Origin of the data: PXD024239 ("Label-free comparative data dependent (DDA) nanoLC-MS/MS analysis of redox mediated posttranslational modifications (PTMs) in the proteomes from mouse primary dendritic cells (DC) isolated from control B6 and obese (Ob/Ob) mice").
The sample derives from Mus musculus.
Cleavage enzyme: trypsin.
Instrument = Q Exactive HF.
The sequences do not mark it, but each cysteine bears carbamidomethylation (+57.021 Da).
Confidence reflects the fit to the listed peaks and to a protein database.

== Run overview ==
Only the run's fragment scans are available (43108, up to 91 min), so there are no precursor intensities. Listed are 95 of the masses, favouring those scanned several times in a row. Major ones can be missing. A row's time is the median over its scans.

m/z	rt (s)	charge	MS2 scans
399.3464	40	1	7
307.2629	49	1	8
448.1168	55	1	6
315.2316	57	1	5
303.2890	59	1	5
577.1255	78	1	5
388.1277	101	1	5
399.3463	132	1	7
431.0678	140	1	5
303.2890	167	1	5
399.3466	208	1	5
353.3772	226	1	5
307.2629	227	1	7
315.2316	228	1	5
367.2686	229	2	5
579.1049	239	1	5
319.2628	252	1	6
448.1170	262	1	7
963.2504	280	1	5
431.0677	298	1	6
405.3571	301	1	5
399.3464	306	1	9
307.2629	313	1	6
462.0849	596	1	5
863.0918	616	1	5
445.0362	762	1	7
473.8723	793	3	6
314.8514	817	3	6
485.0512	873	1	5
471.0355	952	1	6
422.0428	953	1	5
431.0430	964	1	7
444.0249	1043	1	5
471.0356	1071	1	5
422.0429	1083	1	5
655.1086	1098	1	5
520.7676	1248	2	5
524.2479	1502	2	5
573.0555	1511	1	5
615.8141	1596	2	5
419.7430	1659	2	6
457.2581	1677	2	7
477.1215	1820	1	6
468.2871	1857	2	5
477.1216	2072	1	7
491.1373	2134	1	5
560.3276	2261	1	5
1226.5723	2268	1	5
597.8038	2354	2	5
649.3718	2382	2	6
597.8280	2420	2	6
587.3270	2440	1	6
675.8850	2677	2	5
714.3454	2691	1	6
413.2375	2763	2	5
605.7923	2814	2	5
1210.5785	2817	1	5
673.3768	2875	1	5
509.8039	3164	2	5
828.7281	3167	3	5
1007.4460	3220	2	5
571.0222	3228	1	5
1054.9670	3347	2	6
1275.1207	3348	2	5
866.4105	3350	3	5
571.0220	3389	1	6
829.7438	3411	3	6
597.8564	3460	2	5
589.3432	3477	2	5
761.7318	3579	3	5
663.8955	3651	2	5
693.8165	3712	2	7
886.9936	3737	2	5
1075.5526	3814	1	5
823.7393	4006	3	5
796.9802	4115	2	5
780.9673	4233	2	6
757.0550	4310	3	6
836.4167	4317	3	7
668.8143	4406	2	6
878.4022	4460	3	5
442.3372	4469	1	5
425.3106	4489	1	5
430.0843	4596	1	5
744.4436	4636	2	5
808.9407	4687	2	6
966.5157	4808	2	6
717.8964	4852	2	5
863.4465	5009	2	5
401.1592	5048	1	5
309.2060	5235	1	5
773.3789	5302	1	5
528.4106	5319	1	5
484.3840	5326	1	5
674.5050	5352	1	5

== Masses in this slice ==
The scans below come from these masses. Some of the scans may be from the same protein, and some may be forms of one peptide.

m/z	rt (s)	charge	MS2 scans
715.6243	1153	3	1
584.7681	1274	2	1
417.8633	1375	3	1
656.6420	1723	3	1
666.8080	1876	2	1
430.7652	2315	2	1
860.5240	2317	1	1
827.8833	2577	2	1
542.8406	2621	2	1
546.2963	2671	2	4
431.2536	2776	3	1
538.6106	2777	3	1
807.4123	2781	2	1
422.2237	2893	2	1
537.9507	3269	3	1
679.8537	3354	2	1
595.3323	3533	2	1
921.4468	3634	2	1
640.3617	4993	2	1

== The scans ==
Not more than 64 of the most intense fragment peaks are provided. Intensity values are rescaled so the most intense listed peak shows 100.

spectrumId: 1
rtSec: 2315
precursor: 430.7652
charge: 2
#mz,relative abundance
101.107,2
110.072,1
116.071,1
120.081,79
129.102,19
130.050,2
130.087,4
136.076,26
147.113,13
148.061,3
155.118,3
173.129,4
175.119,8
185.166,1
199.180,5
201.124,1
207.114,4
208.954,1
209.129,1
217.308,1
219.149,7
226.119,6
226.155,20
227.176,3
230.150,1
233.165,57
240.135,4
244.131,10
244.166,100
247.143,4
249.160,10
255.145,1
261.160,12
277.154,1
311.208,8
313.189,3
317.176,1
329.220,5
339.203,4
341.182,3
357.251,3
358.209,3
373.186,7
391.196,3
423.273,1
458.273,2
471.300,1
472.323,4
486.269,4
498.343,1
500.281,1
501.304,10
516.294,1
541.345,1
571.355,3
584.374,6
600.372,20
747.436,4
Peak identities: {"147.11": "y1", "244.17": "y2", "357.25": "y3", "501.30": "y5", "600.37": "y6", "747.44": "y7", "261.16": "b2", "129.10": "y1-18", "130.09": "y1-17", "226.16": "y2-18", "486.27": "b5-18", "233.17": "a2", "173.13": "SI-28 internal", "201.12": "SI internal", "219.15": "FV-28 internal", "226.12": "VGS-18 internal", "244.13": "VGS internal", "247.14": "FV internal", "391.20": "FVGS internal", "101.11": "imm. K", "120.08": "imm. F"}
Possible identities:
  LFVGSIPK, 0.99

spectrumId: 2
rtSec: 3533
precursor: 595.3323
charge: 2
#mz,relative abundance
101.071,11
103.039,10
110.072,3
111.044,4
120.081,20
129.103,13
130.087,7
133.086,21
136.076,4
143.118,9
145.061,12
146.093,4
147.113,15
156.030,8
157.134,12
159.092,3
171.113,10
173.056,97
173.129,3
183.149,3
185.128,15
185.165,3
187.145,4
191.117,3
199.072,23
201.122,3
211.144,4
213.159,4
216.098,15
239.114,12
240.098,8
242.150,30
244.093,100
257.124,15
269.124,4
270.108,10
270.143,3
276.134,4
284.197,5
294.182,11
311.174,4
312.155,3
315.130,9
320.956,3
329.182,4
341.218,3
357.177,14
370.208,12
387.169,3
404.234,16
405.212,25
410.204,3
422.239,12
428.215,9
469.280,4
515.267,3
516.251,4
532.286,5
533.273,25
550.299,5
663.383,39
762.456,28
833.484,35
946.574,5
Peak identities: {"147.11": "y1", "294.18": "y2", "422.24": "y3", "550.30": "y4", "663.38": "y5", "762.46": "y6", "833.48": "y7", "946.57": "y8", "173.06": "b2", "244.09": "b3", "357.18": "b4", "428.22": "b5", "129.10": "y1-18", "130.09": "y1-17", "405.21": "y3-17", "532.29": "y4-18", "533.27": "y4-17", "410.20": "b5-18", "145.06": "a2", "216.10": "a3", "329.18": "a4", "143.12": "AV-28 internal", "157.13": "AL-28 internal", "171.11": "AV internal", "185.13": "AL internal", "185.17": "VL-28 internal", "213.16": "VL internal", "242.15": "LQ internal", "257.12": "QQ internal", "276.13": "QF internal", "284.20": "LAV internal", "341.22": "VLQ internal", "370.21": "LQQ internal", "469.28": "VLQQ internal", "101.07": "imm. Q", "120.08": "imm. F"}
Possible identities:
  DGALAVLQQFK, 0.99

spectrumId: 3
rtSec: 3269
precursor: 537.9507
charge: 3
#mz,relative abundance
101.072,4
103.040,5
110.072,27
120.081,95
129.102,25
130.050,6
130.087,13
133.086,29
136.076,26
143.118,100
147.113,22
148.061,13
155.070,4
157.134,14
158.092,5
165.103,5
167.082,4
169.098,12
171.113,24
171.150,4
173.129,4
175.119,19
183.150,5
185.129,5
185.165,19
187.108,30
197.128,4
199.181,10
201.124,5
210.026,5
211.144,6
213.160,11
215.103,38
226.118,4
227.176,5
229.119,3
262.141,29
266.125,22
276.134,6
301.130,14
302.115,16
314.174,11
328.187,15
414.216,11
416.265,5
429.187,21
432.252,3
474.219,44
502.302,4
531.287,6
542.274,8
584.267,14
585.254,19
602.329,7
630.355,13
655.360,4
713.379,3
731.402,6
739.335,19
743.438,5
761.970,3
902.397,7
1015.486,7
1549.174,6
Peak identities: {"147.11": "y1", "262.14": "y2", "474.22": "y4", "739.34": "y6", "902.40": "y7", "1015.49": "y8", "171.11": "b2", "129.10": "y1-18", "130.09": "y1-17", "584.27": "y5-18", "585.25": "y5-17", "143.12": "a2", "328.19": "LVD internal", "414.22": "LYH internal", "429.19": "YHQ internal", "542.27": "LYHQ internal", "101.07": "imm. Q", "110.07": "imm. H", "136.08": "imm. Y"}
Possible identities:
  GLVDVILYHQPDDK, 0.99

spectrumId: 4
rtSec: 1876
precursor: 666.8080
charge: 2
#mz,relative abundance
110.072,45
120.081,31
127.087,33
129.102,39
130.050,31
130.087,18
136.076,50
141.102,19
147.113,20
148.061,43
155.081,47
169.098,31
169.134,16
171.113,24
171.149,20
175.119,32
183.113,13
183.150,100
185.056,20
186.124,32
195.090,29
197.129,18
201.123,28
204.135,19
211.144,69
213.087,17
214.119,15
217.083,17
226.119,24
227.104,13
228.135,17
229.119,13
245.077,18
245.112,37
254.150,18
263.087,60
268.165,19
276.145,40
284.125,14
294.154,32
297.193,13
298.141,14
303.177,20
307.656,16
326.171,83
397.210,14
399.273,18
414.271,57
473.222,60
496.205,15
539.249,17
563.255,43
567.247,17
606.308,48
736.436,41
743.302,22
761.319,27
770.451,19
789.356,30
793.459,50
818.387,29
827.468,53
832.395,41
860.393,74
Peak identities: {"148.06": "y1", "263.09": "y2", "473.22": "y4", "195.09": "b2", "294.15": "b3", "563.26": "b6", "789.36": "b8", "860.39": "b9", "130.05": "y1-18", "245.08": "y2-18", "276.15": "b3-18", "832.40": "a9", "254.15": "GVP internal", "284.13": "GPE internal", "298.14": "PEA internal", "326.17": "PLD internal", "397.21": "APLD internal", "496.21": "PDGPE internal", "110.07": "imm. H"}
Possible identities:
  HGVPDGPEAPLDE, 0.99

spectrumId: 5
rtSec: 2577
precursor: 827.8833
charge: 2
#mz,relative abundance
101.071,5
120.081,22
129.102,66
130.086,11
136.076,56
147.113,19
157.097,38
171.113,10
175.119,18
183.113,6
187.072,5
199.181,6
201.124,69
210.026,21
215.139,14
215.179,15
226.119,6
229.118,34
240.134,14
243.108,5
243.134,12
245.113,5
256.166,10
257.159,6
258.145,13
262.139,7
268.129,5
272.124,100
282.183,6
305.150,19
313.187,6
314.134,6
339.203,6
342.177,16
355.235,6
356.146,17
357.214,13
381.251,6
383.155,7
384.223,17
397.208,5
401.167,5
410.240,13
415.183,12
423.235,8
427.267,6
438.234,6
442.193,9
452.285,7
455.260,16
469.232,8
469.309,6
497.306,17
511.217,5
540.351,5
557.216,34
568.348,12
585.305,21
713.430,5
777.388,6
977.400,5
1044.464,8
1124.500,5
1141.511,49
Peak identities: {"147.11": "y1", "438.23": "y3", "585.31": "y4", "1044.46": "y8", "1141.51": "y9", "157.10": "b2", "272.12": "b3", "130.09": "y1-17", "257.16": "y2-18", "258.15": "y2-17", "1124.50": "y9-17", "129.10": "a2", "201.12": "DL-28 internal", "215.14": "LE-28 internal", "229.12": "DL internal", "243.13": "LE internal", "314.13": "PTD internal", "442.19": "PTDQ internal", "101.07": "imm. Q", "120.08": "imm. F", "136.08": "imm. Y"}
Possible identities:
  GVDLEPTDQDFYQK, 0.95

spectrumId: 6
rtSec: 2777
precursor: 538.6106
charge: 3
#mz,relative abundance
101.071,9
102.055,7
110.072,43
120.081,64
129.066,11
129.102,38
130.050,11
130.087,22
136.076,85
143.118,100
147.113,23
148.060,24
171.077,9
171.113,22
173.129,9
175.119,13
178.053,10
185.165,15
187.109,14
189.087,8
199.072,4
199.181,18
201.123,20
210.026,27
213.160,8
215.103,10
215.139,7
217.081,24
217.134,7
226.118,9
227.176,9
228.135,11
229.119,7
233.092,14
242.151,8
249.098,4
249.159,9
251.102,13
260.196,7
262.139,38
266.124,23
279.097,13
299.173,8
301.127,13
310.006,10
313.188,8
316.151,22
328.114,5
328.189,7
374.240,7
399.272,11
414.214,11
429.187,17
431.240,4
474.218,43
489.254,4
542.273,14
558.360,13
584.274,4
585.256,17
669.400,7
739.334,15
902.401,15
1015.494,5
Peak identities: {"147.11": "y1", "262.14": "y2", "189.09": "y3(2+)", "474.22": "y4", "739.33": "y6", "902.40": "y7", "171.11": "b2", "129.10": "y1-18", "130.09": "y1-17", "585.26": "y5-17", "143.12": "a2", "185.17": "VI-28 internal", "187.11": "DV-28 internal", "199.07": "TD-18 internal", "199.18": "IL-28 internal", "213.16": "VI internal", "215.10": "DV internal", "215.14": "LT internal", "217.08": "TD internal", "226.12": "QP internal", "227.18": "IL internal", "266.12": "HQ internal", "301.13": "YH internal", "316.15": "TDV internal", "328.11": "PDD internal", "328.19": "DVI internal", "414.21": "LYH internal", "429.19": "YHQ internal", "542.27": "LYHQ internal", "101.07": "imm. Q", "110.07": "imm. H", "136.08": "imm. Y"}
Possible identities:
  GLTDVILYHQPDDK, 0.99

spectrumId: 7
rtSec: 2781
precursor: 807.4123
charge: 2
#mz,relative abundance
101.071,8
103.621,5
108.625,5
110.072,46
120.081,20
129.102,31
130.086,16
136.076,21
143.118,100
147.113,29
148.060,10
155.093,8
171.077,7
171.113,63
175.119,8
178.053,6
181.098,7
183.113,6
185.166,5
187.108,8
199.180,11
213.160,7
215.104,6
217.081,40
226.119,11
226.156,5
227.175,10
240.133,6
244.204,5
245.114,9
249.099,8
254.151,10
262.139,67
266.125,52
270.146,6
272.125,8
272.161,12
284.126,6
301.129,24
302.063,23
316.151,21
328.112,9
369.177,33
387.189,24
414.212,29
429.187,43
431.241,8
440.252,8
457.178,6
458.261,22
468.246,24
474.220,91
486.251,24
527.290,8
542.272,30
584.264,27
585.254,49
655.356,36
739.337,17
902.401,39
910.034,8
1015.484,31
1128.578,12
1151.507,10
Same neutral mass as scan 6, in a different charge state and at about the same time. Shared peaks include scan 6's b2, y1, y2, y4, y6 and y7.
Peak identities: {"147.11": "y1", "262.14": "y2", "474.22": "y4", "739.34": "y6", "902.40": "y7", "1015.48": "y8", "1128.58": "y9", "171.11": "b2", "272.16": "b3", "387.19": "b4", "486.25": "b5", "129.10": "y1-18", "130.09": "y1-17", "245.11": "y2-17", "584.26": "y5-18", "585.25": "y5-17", "254.15": "b3-18", "369.18": "b4-18", "468.25": "b5-18", "143.12": "a2", "458.26": "a5", "185.17": "VI-28 internal", "187.11": "DV-28 internal", "199.18": "IL-28 internal", "213.16": "VI internal", "215.10": "DV internal", "217.08": "TD internal", "226.12": "QP internal", "227.18": "IL internal", "266.13": "HQ internal", "301.13": "YH internal", "316.15": "TDV internal", "328.11": "PDD internal", "414.21": "LYH internal", "429.19": "YHQ internal", "542.27": "LYHQ internal", "101.07": "imm. Q", "110.07": "imm. H", "136.08": "imm. Y"}
Possible identities:
  GLTDVILYHQPDDK, 0.99

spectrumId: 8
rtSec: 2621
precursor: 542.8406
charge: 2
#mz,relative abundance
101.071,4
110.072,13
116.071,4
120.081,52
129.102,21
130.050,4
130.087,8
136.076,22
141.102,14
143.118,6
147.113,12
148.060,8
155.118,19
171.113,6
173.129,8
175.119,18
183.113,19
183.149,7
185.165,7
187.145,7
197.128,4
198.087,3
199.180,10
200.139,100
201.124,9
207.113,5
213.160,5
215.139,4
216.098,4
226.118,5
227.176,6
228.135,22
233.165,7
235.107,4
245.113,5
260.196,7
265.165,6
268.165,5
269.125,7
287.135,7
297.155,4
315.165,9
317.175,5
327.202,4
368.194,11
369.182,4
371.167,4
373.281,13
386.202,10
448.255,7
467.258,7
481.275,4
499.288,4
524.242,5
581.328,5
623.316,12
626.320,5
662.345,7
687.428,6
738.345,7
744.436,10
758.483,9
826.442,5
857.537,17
Peak identities: {"147.11": "y1", "260.20": "y2", "373.28": "y3", "687.43": "y6", "758.48": "y7", "857.54": "y8", "228.14": "b2", "327.20": "b3", "129.10": "y1-18", "130.09": "y1-17", "200.14": "a2", "269.13": "ANT-18 internal", "287.14": "ANT internal", "297.16": "NTV-18 internal", "315.17": "NTV internal", "386.20": "VANT internal"}
Possible identities:
  NIVANTVLLK, 0.99

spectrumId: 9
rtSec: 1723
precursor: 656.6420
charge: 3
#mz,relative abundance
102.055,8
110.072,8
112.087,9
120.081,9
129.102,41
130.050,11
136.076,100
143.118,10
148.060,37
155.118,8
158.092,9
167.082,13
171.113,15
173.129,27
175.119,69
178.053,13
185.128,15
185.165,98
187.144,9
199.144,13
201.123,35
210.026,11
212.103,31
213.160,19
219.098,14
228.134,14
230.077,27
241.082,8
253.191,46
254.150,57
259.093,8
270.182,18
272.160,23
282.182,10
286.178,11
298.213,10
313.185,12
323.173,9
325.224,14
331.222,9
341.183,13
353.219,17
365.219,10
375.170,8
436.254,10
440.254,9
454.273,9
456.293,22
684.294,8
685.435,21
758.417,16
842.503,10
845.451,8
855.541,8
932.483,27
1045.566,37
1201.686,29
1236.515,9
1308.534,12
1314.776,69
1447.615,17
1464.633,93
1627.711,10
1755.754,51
Peak identities: {"175.12": "y1", "331.22": "y2", "684.29": "y10(2+)", "1464.63": "y11", "1627.71": "y12", "1755.75": "y14", "213.16": "b2", "270.18": "b3", "158.09": "y1-17", "1236.52": "y9-17", "1447.62": "y11-17", "185.17": "a2", "228.13": "VGA internal", "102.06": "imm. E", "112.09": "imm. R-17", "136.08": "imm. Y"}
Possible identities:
  LVGAYPNYNEEEEERR, 0.90

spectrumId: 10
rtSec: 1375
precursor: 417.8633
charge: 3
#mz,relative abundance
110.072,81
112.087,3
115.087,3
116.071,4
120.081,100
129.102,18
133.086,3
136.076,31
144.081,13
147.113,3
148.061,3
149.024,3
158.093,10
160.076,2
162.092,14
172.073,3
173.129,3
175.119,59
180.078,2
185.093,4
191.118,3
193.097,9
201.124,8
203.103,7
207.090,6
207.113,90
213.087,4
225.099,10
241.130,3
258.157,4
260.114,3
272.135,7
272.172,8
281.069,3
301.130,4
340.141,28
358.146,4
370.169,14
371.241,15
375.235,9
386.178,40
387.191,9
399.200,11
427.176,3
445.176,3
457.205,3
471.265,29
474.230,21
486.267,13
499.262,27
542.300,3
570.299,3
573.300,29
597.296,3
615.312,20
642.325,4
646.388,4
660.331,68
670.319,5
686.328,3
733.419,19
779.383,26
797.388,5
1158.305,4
Peak identities: {"175.12": "y1", "474.23": "y4", "573.30": "y5", "660.33": "y6", "797.39": "y7", "399.20": "y7(2+)", "340.14": "b6(2+)", "158.09": "y1-17", "272.14": "y2-18", "370.17": "y3-17", "457.21": "y4-17", "642.33": "y6-18", "779.38": "y7-18", "207.11": "a2", "185.09": "SP internal", "207.09": "HS-18 internal", "213.09": "PD internal", "225.10": "HS internal", "301.13": "YH internal", "110.07": "imm. H", "112.09": "imm. R-17", "120.08": "imm. F", "136.08": "imm. Y"}
Possible identities:
  SFGYHSVSPDR, 0.99

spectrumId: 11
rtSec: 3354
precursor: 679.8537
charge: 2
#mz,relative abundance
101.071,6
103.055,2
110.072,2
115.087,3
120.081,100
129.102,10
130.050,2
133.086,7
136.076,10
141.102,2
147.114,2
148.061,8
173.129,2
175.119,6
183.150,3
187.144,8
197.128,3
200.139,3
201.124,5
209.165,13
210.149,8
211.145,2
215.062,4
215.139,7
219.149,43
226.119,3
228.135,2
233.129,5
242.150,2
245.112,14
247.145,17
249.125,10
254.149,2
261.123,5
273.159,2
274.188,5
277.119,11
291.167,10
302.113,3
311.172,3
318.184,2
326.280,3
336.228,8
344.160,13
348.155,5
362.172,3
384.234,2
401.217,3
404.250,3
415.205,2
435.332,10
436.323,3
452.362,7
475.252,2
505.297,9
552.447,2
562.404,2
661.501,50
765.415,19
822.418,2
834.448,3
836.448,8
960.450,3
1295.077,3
Peak identities: {"147.11": "y1", "291.17": "y3", "404.25": "y4", "505.30": "y5", "765.42": "y7", "836.45": "y8", "247.15": "b2", "129.10": "y1-18", "273.16": "y3-18", "219.15": "a2", "173.13": "LS-28 internal", "187.14": "TL-28 internal", "197.13": "TL-18 internal", "201.12": "LS internal", "215.14": "TL internal", "233.13": "PY-28 internal", "249.13": "FE-28 internal", "261.12": "PY internal", "277.12": "FE internal", "344.16": "PYT-18 internal", "348.16": "FEA internal", "362.17": "PYT internal", "475.25": "PYTL internal", "120.08": "imm. F", "136.08": "imm. Y"}
Possible identities:
  FVFEAPYTLSGK, 0.99

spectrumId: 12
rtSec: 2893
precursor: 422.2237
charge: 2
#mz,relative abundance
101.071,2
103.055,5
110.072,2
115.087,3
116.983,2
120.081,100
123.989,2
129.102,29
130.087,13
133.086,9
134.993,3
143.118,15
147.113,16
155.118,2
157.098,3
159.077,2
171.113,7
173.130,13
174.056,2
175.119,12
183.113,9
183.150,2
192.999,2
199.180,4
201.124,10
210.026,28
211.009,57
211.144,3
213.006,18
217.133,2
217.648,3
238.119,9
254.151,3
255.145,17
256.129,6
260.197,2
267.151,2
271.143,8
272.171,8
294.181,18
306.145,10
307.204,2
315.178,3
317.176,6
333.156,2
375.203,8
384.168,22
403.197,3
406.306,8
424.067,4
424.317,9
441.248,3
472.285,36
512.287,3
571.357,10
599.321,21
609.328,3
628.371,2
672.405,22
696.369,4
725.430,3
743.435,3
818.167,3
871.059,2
Peak identities: {"147.11": "y1", "294.18": "y2", "441.25": "y3", "512.29": "y4", "599.32": "y5", "696.37": "y6", "403.20": "b4", "129.10": "y1-18", "130.09": "y1-17", "217.13": "a2", "375.20": "a4", "238.12": "PSA-18 internal", "256.13": "PSA internal", "306.15": "SAF internal", "120.08": "imm. F"}
Possible identities:
  FPSAFFK, 0.99

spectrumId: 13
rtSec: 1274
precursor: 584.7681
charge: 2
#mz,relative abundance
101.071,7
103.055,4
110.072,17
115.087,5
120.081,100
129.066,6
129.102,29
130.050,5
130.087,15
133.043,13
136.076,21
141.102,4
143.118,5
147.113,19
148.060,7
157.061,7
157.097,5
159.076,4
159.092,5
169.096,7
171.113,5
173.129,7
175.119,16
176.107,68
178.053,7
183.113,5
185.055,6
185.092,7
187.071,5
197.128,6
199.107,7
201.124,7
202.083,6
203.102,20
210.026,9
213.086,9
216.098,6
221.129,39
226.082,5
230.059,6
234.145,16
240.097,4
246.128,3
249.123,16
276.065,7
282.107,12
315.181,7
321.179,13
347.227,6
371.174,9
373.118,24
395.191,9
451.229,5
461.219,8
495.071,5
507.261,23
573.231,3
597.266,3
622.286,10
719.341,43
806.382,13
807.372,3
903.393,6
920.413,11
Peak identities: {"147.11": "y1", "234.15": "y2", "347.23": "y3", "507.26": "y4", "622.29": "y5", "719.34": "y6", "920.41": "y8", "249.12": "b2", "129.10": "y1-18", "130.09": "y1-17", "903.39": "y8-17", "221.13": "a2", "157.10": "SP-28 internal", "173.13": "LS-28 internal", "183.11": "LS-18 internal", "185.09": "SP internal", "201.12": "LS internal", "202.08": "NS internal", "213.09": "PD internal", "216.10": "TN internal", "276.07": "DC internal", "373.12": "PDC internal", "573.23": "PDCLS internal", "120.08": "imm. F", "133.04": "imm. C(cam)"}
Possible identities:
  FTNSPDCLSK, 0.99

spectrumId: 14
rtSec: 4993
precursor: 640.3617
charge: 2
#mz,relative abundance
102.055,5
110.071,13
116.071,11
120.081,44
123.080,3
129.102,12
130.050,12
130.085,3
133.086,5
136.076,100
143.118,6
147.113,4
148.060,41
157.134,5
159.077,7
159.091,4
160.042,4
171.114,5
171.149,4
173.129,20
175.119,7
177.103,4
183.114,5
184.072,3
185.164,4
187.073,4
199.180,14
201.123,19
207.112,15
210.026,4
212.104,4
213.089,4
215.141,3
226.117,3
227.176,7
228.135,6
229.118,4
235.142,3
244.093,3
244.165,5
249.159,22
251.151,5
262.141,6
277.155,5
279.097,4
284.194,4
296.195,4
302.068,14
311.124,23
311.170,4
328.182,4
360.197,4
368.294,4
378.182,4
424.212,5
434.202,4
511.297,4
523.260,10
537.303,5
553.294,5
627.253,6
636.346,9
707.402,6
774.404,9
Peak identities: {"148.06": "y1", "311.12": "y2", "424.21": "y3", "707.40": "y6", "159.08": "b2", "130.05": "y1-18", "244.17": "a3", "102.06": "imm. E", "136.08": "imm. Y"}
Possible identities:
  TGLSTLLGILYE, 0.50

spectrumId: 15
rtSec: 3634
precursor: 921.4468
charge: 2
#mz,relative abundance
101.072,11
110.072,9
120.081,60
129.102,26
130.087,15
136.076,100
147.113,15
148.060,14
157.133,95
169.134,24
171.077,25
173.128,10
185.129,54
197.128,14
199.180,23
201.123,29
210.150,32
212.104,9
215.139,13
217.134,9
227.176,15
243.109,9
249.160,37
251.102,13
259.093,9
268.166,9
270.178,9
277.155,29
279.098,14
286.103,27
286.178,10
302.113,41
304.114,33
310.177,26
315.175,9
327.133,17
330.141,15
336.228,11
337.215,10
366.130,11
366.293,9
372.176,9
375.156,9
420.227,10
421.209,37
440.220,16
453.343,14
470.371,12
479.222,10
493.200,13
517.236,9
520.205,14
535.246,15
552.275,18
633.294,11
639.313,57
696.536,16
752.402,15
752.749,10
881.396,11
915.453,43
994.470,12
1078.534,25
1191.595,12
Peak identities: {"147.11": "y1", "310.18": "y2", "552.28": "y4", "639.31": "y5", "752.40": "y6", "915.45": "y7", "1078.53": "y8", "1191.60": "y9", "185.13": "b2", "286.18": "b3", "129.10": "y1-18", "130.09": "y1-17", "420.23": "y3-18", "421.21": "y3-17", "535.25": "y4-17", "268.17": "b3-18", "633.29": "b6-18", "157.13": "a2", "173.13": "IS-28 internal", "197.13": "LT-18 internal", "201.12": "IS internal", "215.14": "LT internal", "243.11": "NQ internal", "249.16": "YL-28 internal", "251.10": "DY-28 internal", "277.16": "YL internal", "279.10": "DY internal", "286.10": "TSD-18 internal", "304.11": "TSD internal", "327.13": "YY internal", "330.14": "SNQ internal", "366.13": "SDY internal", "440.22": "YLY internal", "101.07": "imm. Q", "136.08": "imm. Y"}
Possible identities:
  ALTSDYLYYISNQYK, 0.99

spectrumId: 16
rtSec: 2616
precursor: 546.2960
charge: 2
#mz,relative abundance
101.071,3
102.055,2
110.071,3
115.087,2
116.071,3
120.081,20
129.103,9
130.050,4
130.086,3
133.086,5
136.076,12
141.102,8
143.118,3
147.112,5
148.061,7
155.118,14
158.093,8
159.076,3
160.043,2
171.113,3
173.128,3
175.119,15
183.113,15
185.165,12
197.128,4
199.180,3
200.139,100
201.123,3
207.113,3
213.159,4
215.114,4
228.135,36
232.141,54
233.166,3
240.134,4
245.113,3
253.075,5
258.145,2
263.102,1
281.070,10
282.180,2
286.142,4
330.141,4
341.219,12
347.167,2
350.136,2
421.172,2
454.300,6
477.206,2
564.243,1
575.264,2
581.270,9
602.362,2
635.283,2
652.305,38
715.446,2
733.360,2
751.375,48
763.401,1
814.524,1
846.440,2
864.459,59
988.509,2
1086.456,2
Peak identities: {"175.12": "y1", "232.14": "y2", "347.17": "y3", "581.27": "y5", "652.31": "y6", "751.38": "y7", "864.46": "y8", "228.14": "b2", "341.22": "b3", "158.09": "y1-17", "215.11": "y2-17", "330.14": "y3-17", "477.21": "y4-17", "564.24": "y5-17", "635.28": "y6-17", "733.36": "y7-18", "200.14": "a2", "143.12": "VA-28 internal", "159.08": "AS internal", "171.11": "VA internal", "185.17": "IV-28 internal", "213.16": "IV internal", "240.13": "VAS-18 internal", "258.15": "VAS internal", "263.10": "FD internal", "350.14": "SFD internal", "421.17": "ASFD internal", "120.08": "imm. F"}
Possible identities:
  NIIVASFDGR, 0.99

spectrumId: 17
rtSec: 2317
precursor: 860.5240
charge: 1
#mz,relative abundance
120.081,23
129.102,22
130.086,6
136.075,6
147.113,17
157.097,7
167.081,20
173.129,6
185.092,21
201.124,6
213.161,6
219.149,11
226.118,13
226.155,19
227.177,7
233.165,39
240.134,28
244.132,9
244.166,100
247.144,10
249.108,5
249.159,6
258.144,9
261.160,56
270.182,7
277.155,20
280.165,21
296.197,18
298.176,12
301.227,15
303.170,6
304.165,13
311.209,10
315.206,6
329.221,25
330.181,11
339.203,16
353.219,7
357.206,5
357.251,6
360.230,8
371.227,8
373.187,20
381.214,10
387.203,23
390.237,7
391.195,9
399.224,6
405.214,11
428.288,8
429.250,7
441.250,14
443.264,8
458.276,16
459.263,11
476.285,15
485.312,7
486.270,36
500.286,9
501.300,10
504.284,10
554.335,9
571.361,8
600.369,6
The same neutral mass as scan 1, in a different charge state and at about the same time. The peaks in common include scan 1's b2, y1, y2, y3, y5 and y6.
Peak identities: {"147.11": "y1", "244.17": "y2", "357.25": "y3", "501.30": "y5", "600.37": "y6", "261.16": "b2", "360.23": "b3", "504.28": "b5", "129.10": "y1-18", "226.16": "y2-18", "486.27": "b5-18", "233.17": "a2", "476.29": "a5", "226.12": "VGS-18 internal", "240.13": "GSI-18 internal", "244.13": "VGS internal", "258.14": "GSI internal", "280.17": "SIP-18 internal", "298.18": "SIP internal", "304.17": "FVG internal", "391.20": "FVGS internal", "120.08": "imm. F"}
Possible identities:
  LFVGSIPK, 0.99

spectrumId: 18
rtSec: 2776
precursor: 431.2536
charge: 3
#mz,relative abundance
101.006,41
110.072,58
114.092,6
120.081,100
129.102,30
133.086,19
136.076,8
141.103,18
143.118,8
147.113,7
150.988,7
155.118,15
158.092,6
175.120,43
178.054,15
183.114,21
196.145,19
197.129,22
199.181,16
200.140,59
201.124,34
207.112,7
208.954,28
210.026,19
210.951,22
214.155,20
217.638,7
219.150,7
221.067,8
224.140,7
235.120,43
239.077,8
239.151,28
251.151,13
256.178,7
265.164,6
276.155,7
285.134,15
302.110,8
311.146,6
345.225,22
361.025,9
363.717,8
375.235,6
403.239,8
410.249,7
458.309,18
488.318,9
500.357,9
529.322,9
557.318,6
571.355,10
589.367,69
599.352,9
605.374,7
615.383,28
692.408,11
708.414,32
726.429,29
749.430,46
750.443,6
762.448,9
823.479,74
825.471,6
Peak identities: {"175.12": "y1", "375.24": "y3", "726.43": "y6", "363.72": "y6(2+)", "823.48": "y7", "158.09": "y1-17", "708.41": "y6-18", "403.24": "y7-18(2+)", "762.45": "b7-18", "199.18": "a2", "110.07": "imm. H"}
Possible identities:
  LLQNPITHSLR, 0.90

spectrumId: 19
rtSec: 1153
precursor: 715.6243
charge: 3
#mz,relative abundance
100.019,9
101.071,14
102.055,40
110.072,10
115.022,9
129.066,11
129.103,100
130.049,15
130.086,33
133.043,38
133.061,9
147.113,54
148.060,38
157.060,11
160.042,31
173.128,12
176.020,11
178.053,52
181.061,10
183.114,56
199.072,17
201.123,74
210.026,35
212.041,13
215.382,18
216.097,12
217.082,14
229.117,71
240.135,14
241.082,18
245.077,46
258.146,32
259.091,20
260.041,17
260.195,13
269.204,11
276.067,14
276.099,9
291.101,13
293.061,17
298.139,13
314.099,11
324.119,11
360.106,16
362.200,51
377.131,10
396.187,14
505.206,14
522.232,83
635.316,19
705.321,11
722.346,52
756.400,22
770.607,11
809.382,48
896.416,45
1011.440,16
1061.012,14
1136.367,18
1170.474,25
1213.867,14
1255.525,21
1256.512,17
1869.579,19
Peak identities: {"147.11": "y1", "362.20": "y3", "522.23": "y4", "635.32": "y5", "722.35": "y6", "809.38": "y7", "896.42": "y8", "1011.44": "y9", "229.12": "b2", "129.10": "y1-18", "130.09": "y1-17", "258.15": "y2-17", "505.21": "y4-17", "705.32": "y6-17", "396.19": "y7-18(2+)", "201.12": "a2", "360.11": "DED internal", "377.13": "DSSS internal", "101.07": "imm. Q", "102.06": "imm. E", "133.04": "imm. C(cam)"}
Possible identities:
  IDEDCEKDEDSSSLCSQK, 0.99

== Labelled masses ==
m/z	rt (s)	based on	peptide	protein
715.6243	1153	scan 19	IDEDCEKDEDSSSLCSQK	Dock11
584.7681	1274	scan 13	FTNSPDCLSK	Xpo7
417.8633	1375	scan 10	SFGYHSVSPDR	Dpp4
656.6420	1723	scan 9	LVGAYPNYNEEEEERR	Unc93b1
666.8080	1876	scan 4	HGVPDGPEAPLDE	Unc93b1
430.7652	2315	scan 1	LFVGSIPK	Syncrip
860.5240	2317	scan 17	LFVGSIPK	Syncrip
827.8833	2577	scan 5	GVDLEPTDQDFYQK	GRK6
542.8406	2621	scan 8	NIVANTVLLK	GRK6 (or a close relative)
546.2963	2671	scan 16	NIIVASFDGR	Dpp4
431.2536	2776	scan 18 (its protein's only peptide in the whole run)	LLQNPITHSLR	Alms1 (rests on one peptide)
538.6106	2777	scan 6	GLTDVILYHQPDDK	Syncrip
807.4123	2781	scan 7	GLTDVILYHQPDDK	Syncrip
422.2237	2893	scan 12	FPSAFFK	Dock11
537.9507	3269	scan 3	GLVDVILYHQPDDK	a variant or close relative of Syncrip
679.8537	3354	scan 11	FVFEAPYTLSGK	Dock11
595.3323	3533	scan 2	DGALAVLQQFK	Syncrip
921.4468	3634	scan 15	ALTSDYLYYISNQYK	Dpp4
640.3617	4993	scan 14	TGLSTLLGILYE (uncertain)	Unc93b1, if the peptide is right

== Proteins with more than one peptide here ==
- Scans 1, 2, 3, 6, 7 and 17: 4 peptides of Heterogeneous nuclear ribonucleoprotein Q (Syncrip, Q7TMK9) or of its close relatives.
- Scans 4 and 9: 2 peptides of Protein unc-93 homolog B1 (Unc93b1, Q8VCW4). These scans cover residues 23-51 of its 598 residues. Scan 14 may belong here too.
- Scans 5 and 8: 2 peptides of G protein-coupled receptor kinase (GRK6, O70296). These scans cover residues 5-14 and 488-501 of its 589 residues. 1 of the peptides could also come from a close relative.
- Scans 10, 15 and 16: 3 peptides of Dipeptidyl peptidase 4 (Dpp4, P28843). These scans cover residues 95-105, 403-417 and 566-575 of its 760 residues.
- Scans 11, 12 and 19: 3 peptides of Dedicator of cytokinesis protein 11 (Dock11, A2AF47). These scans cover residues 146-163, 1467-1473 and 1863-1874 of its 2073 residues.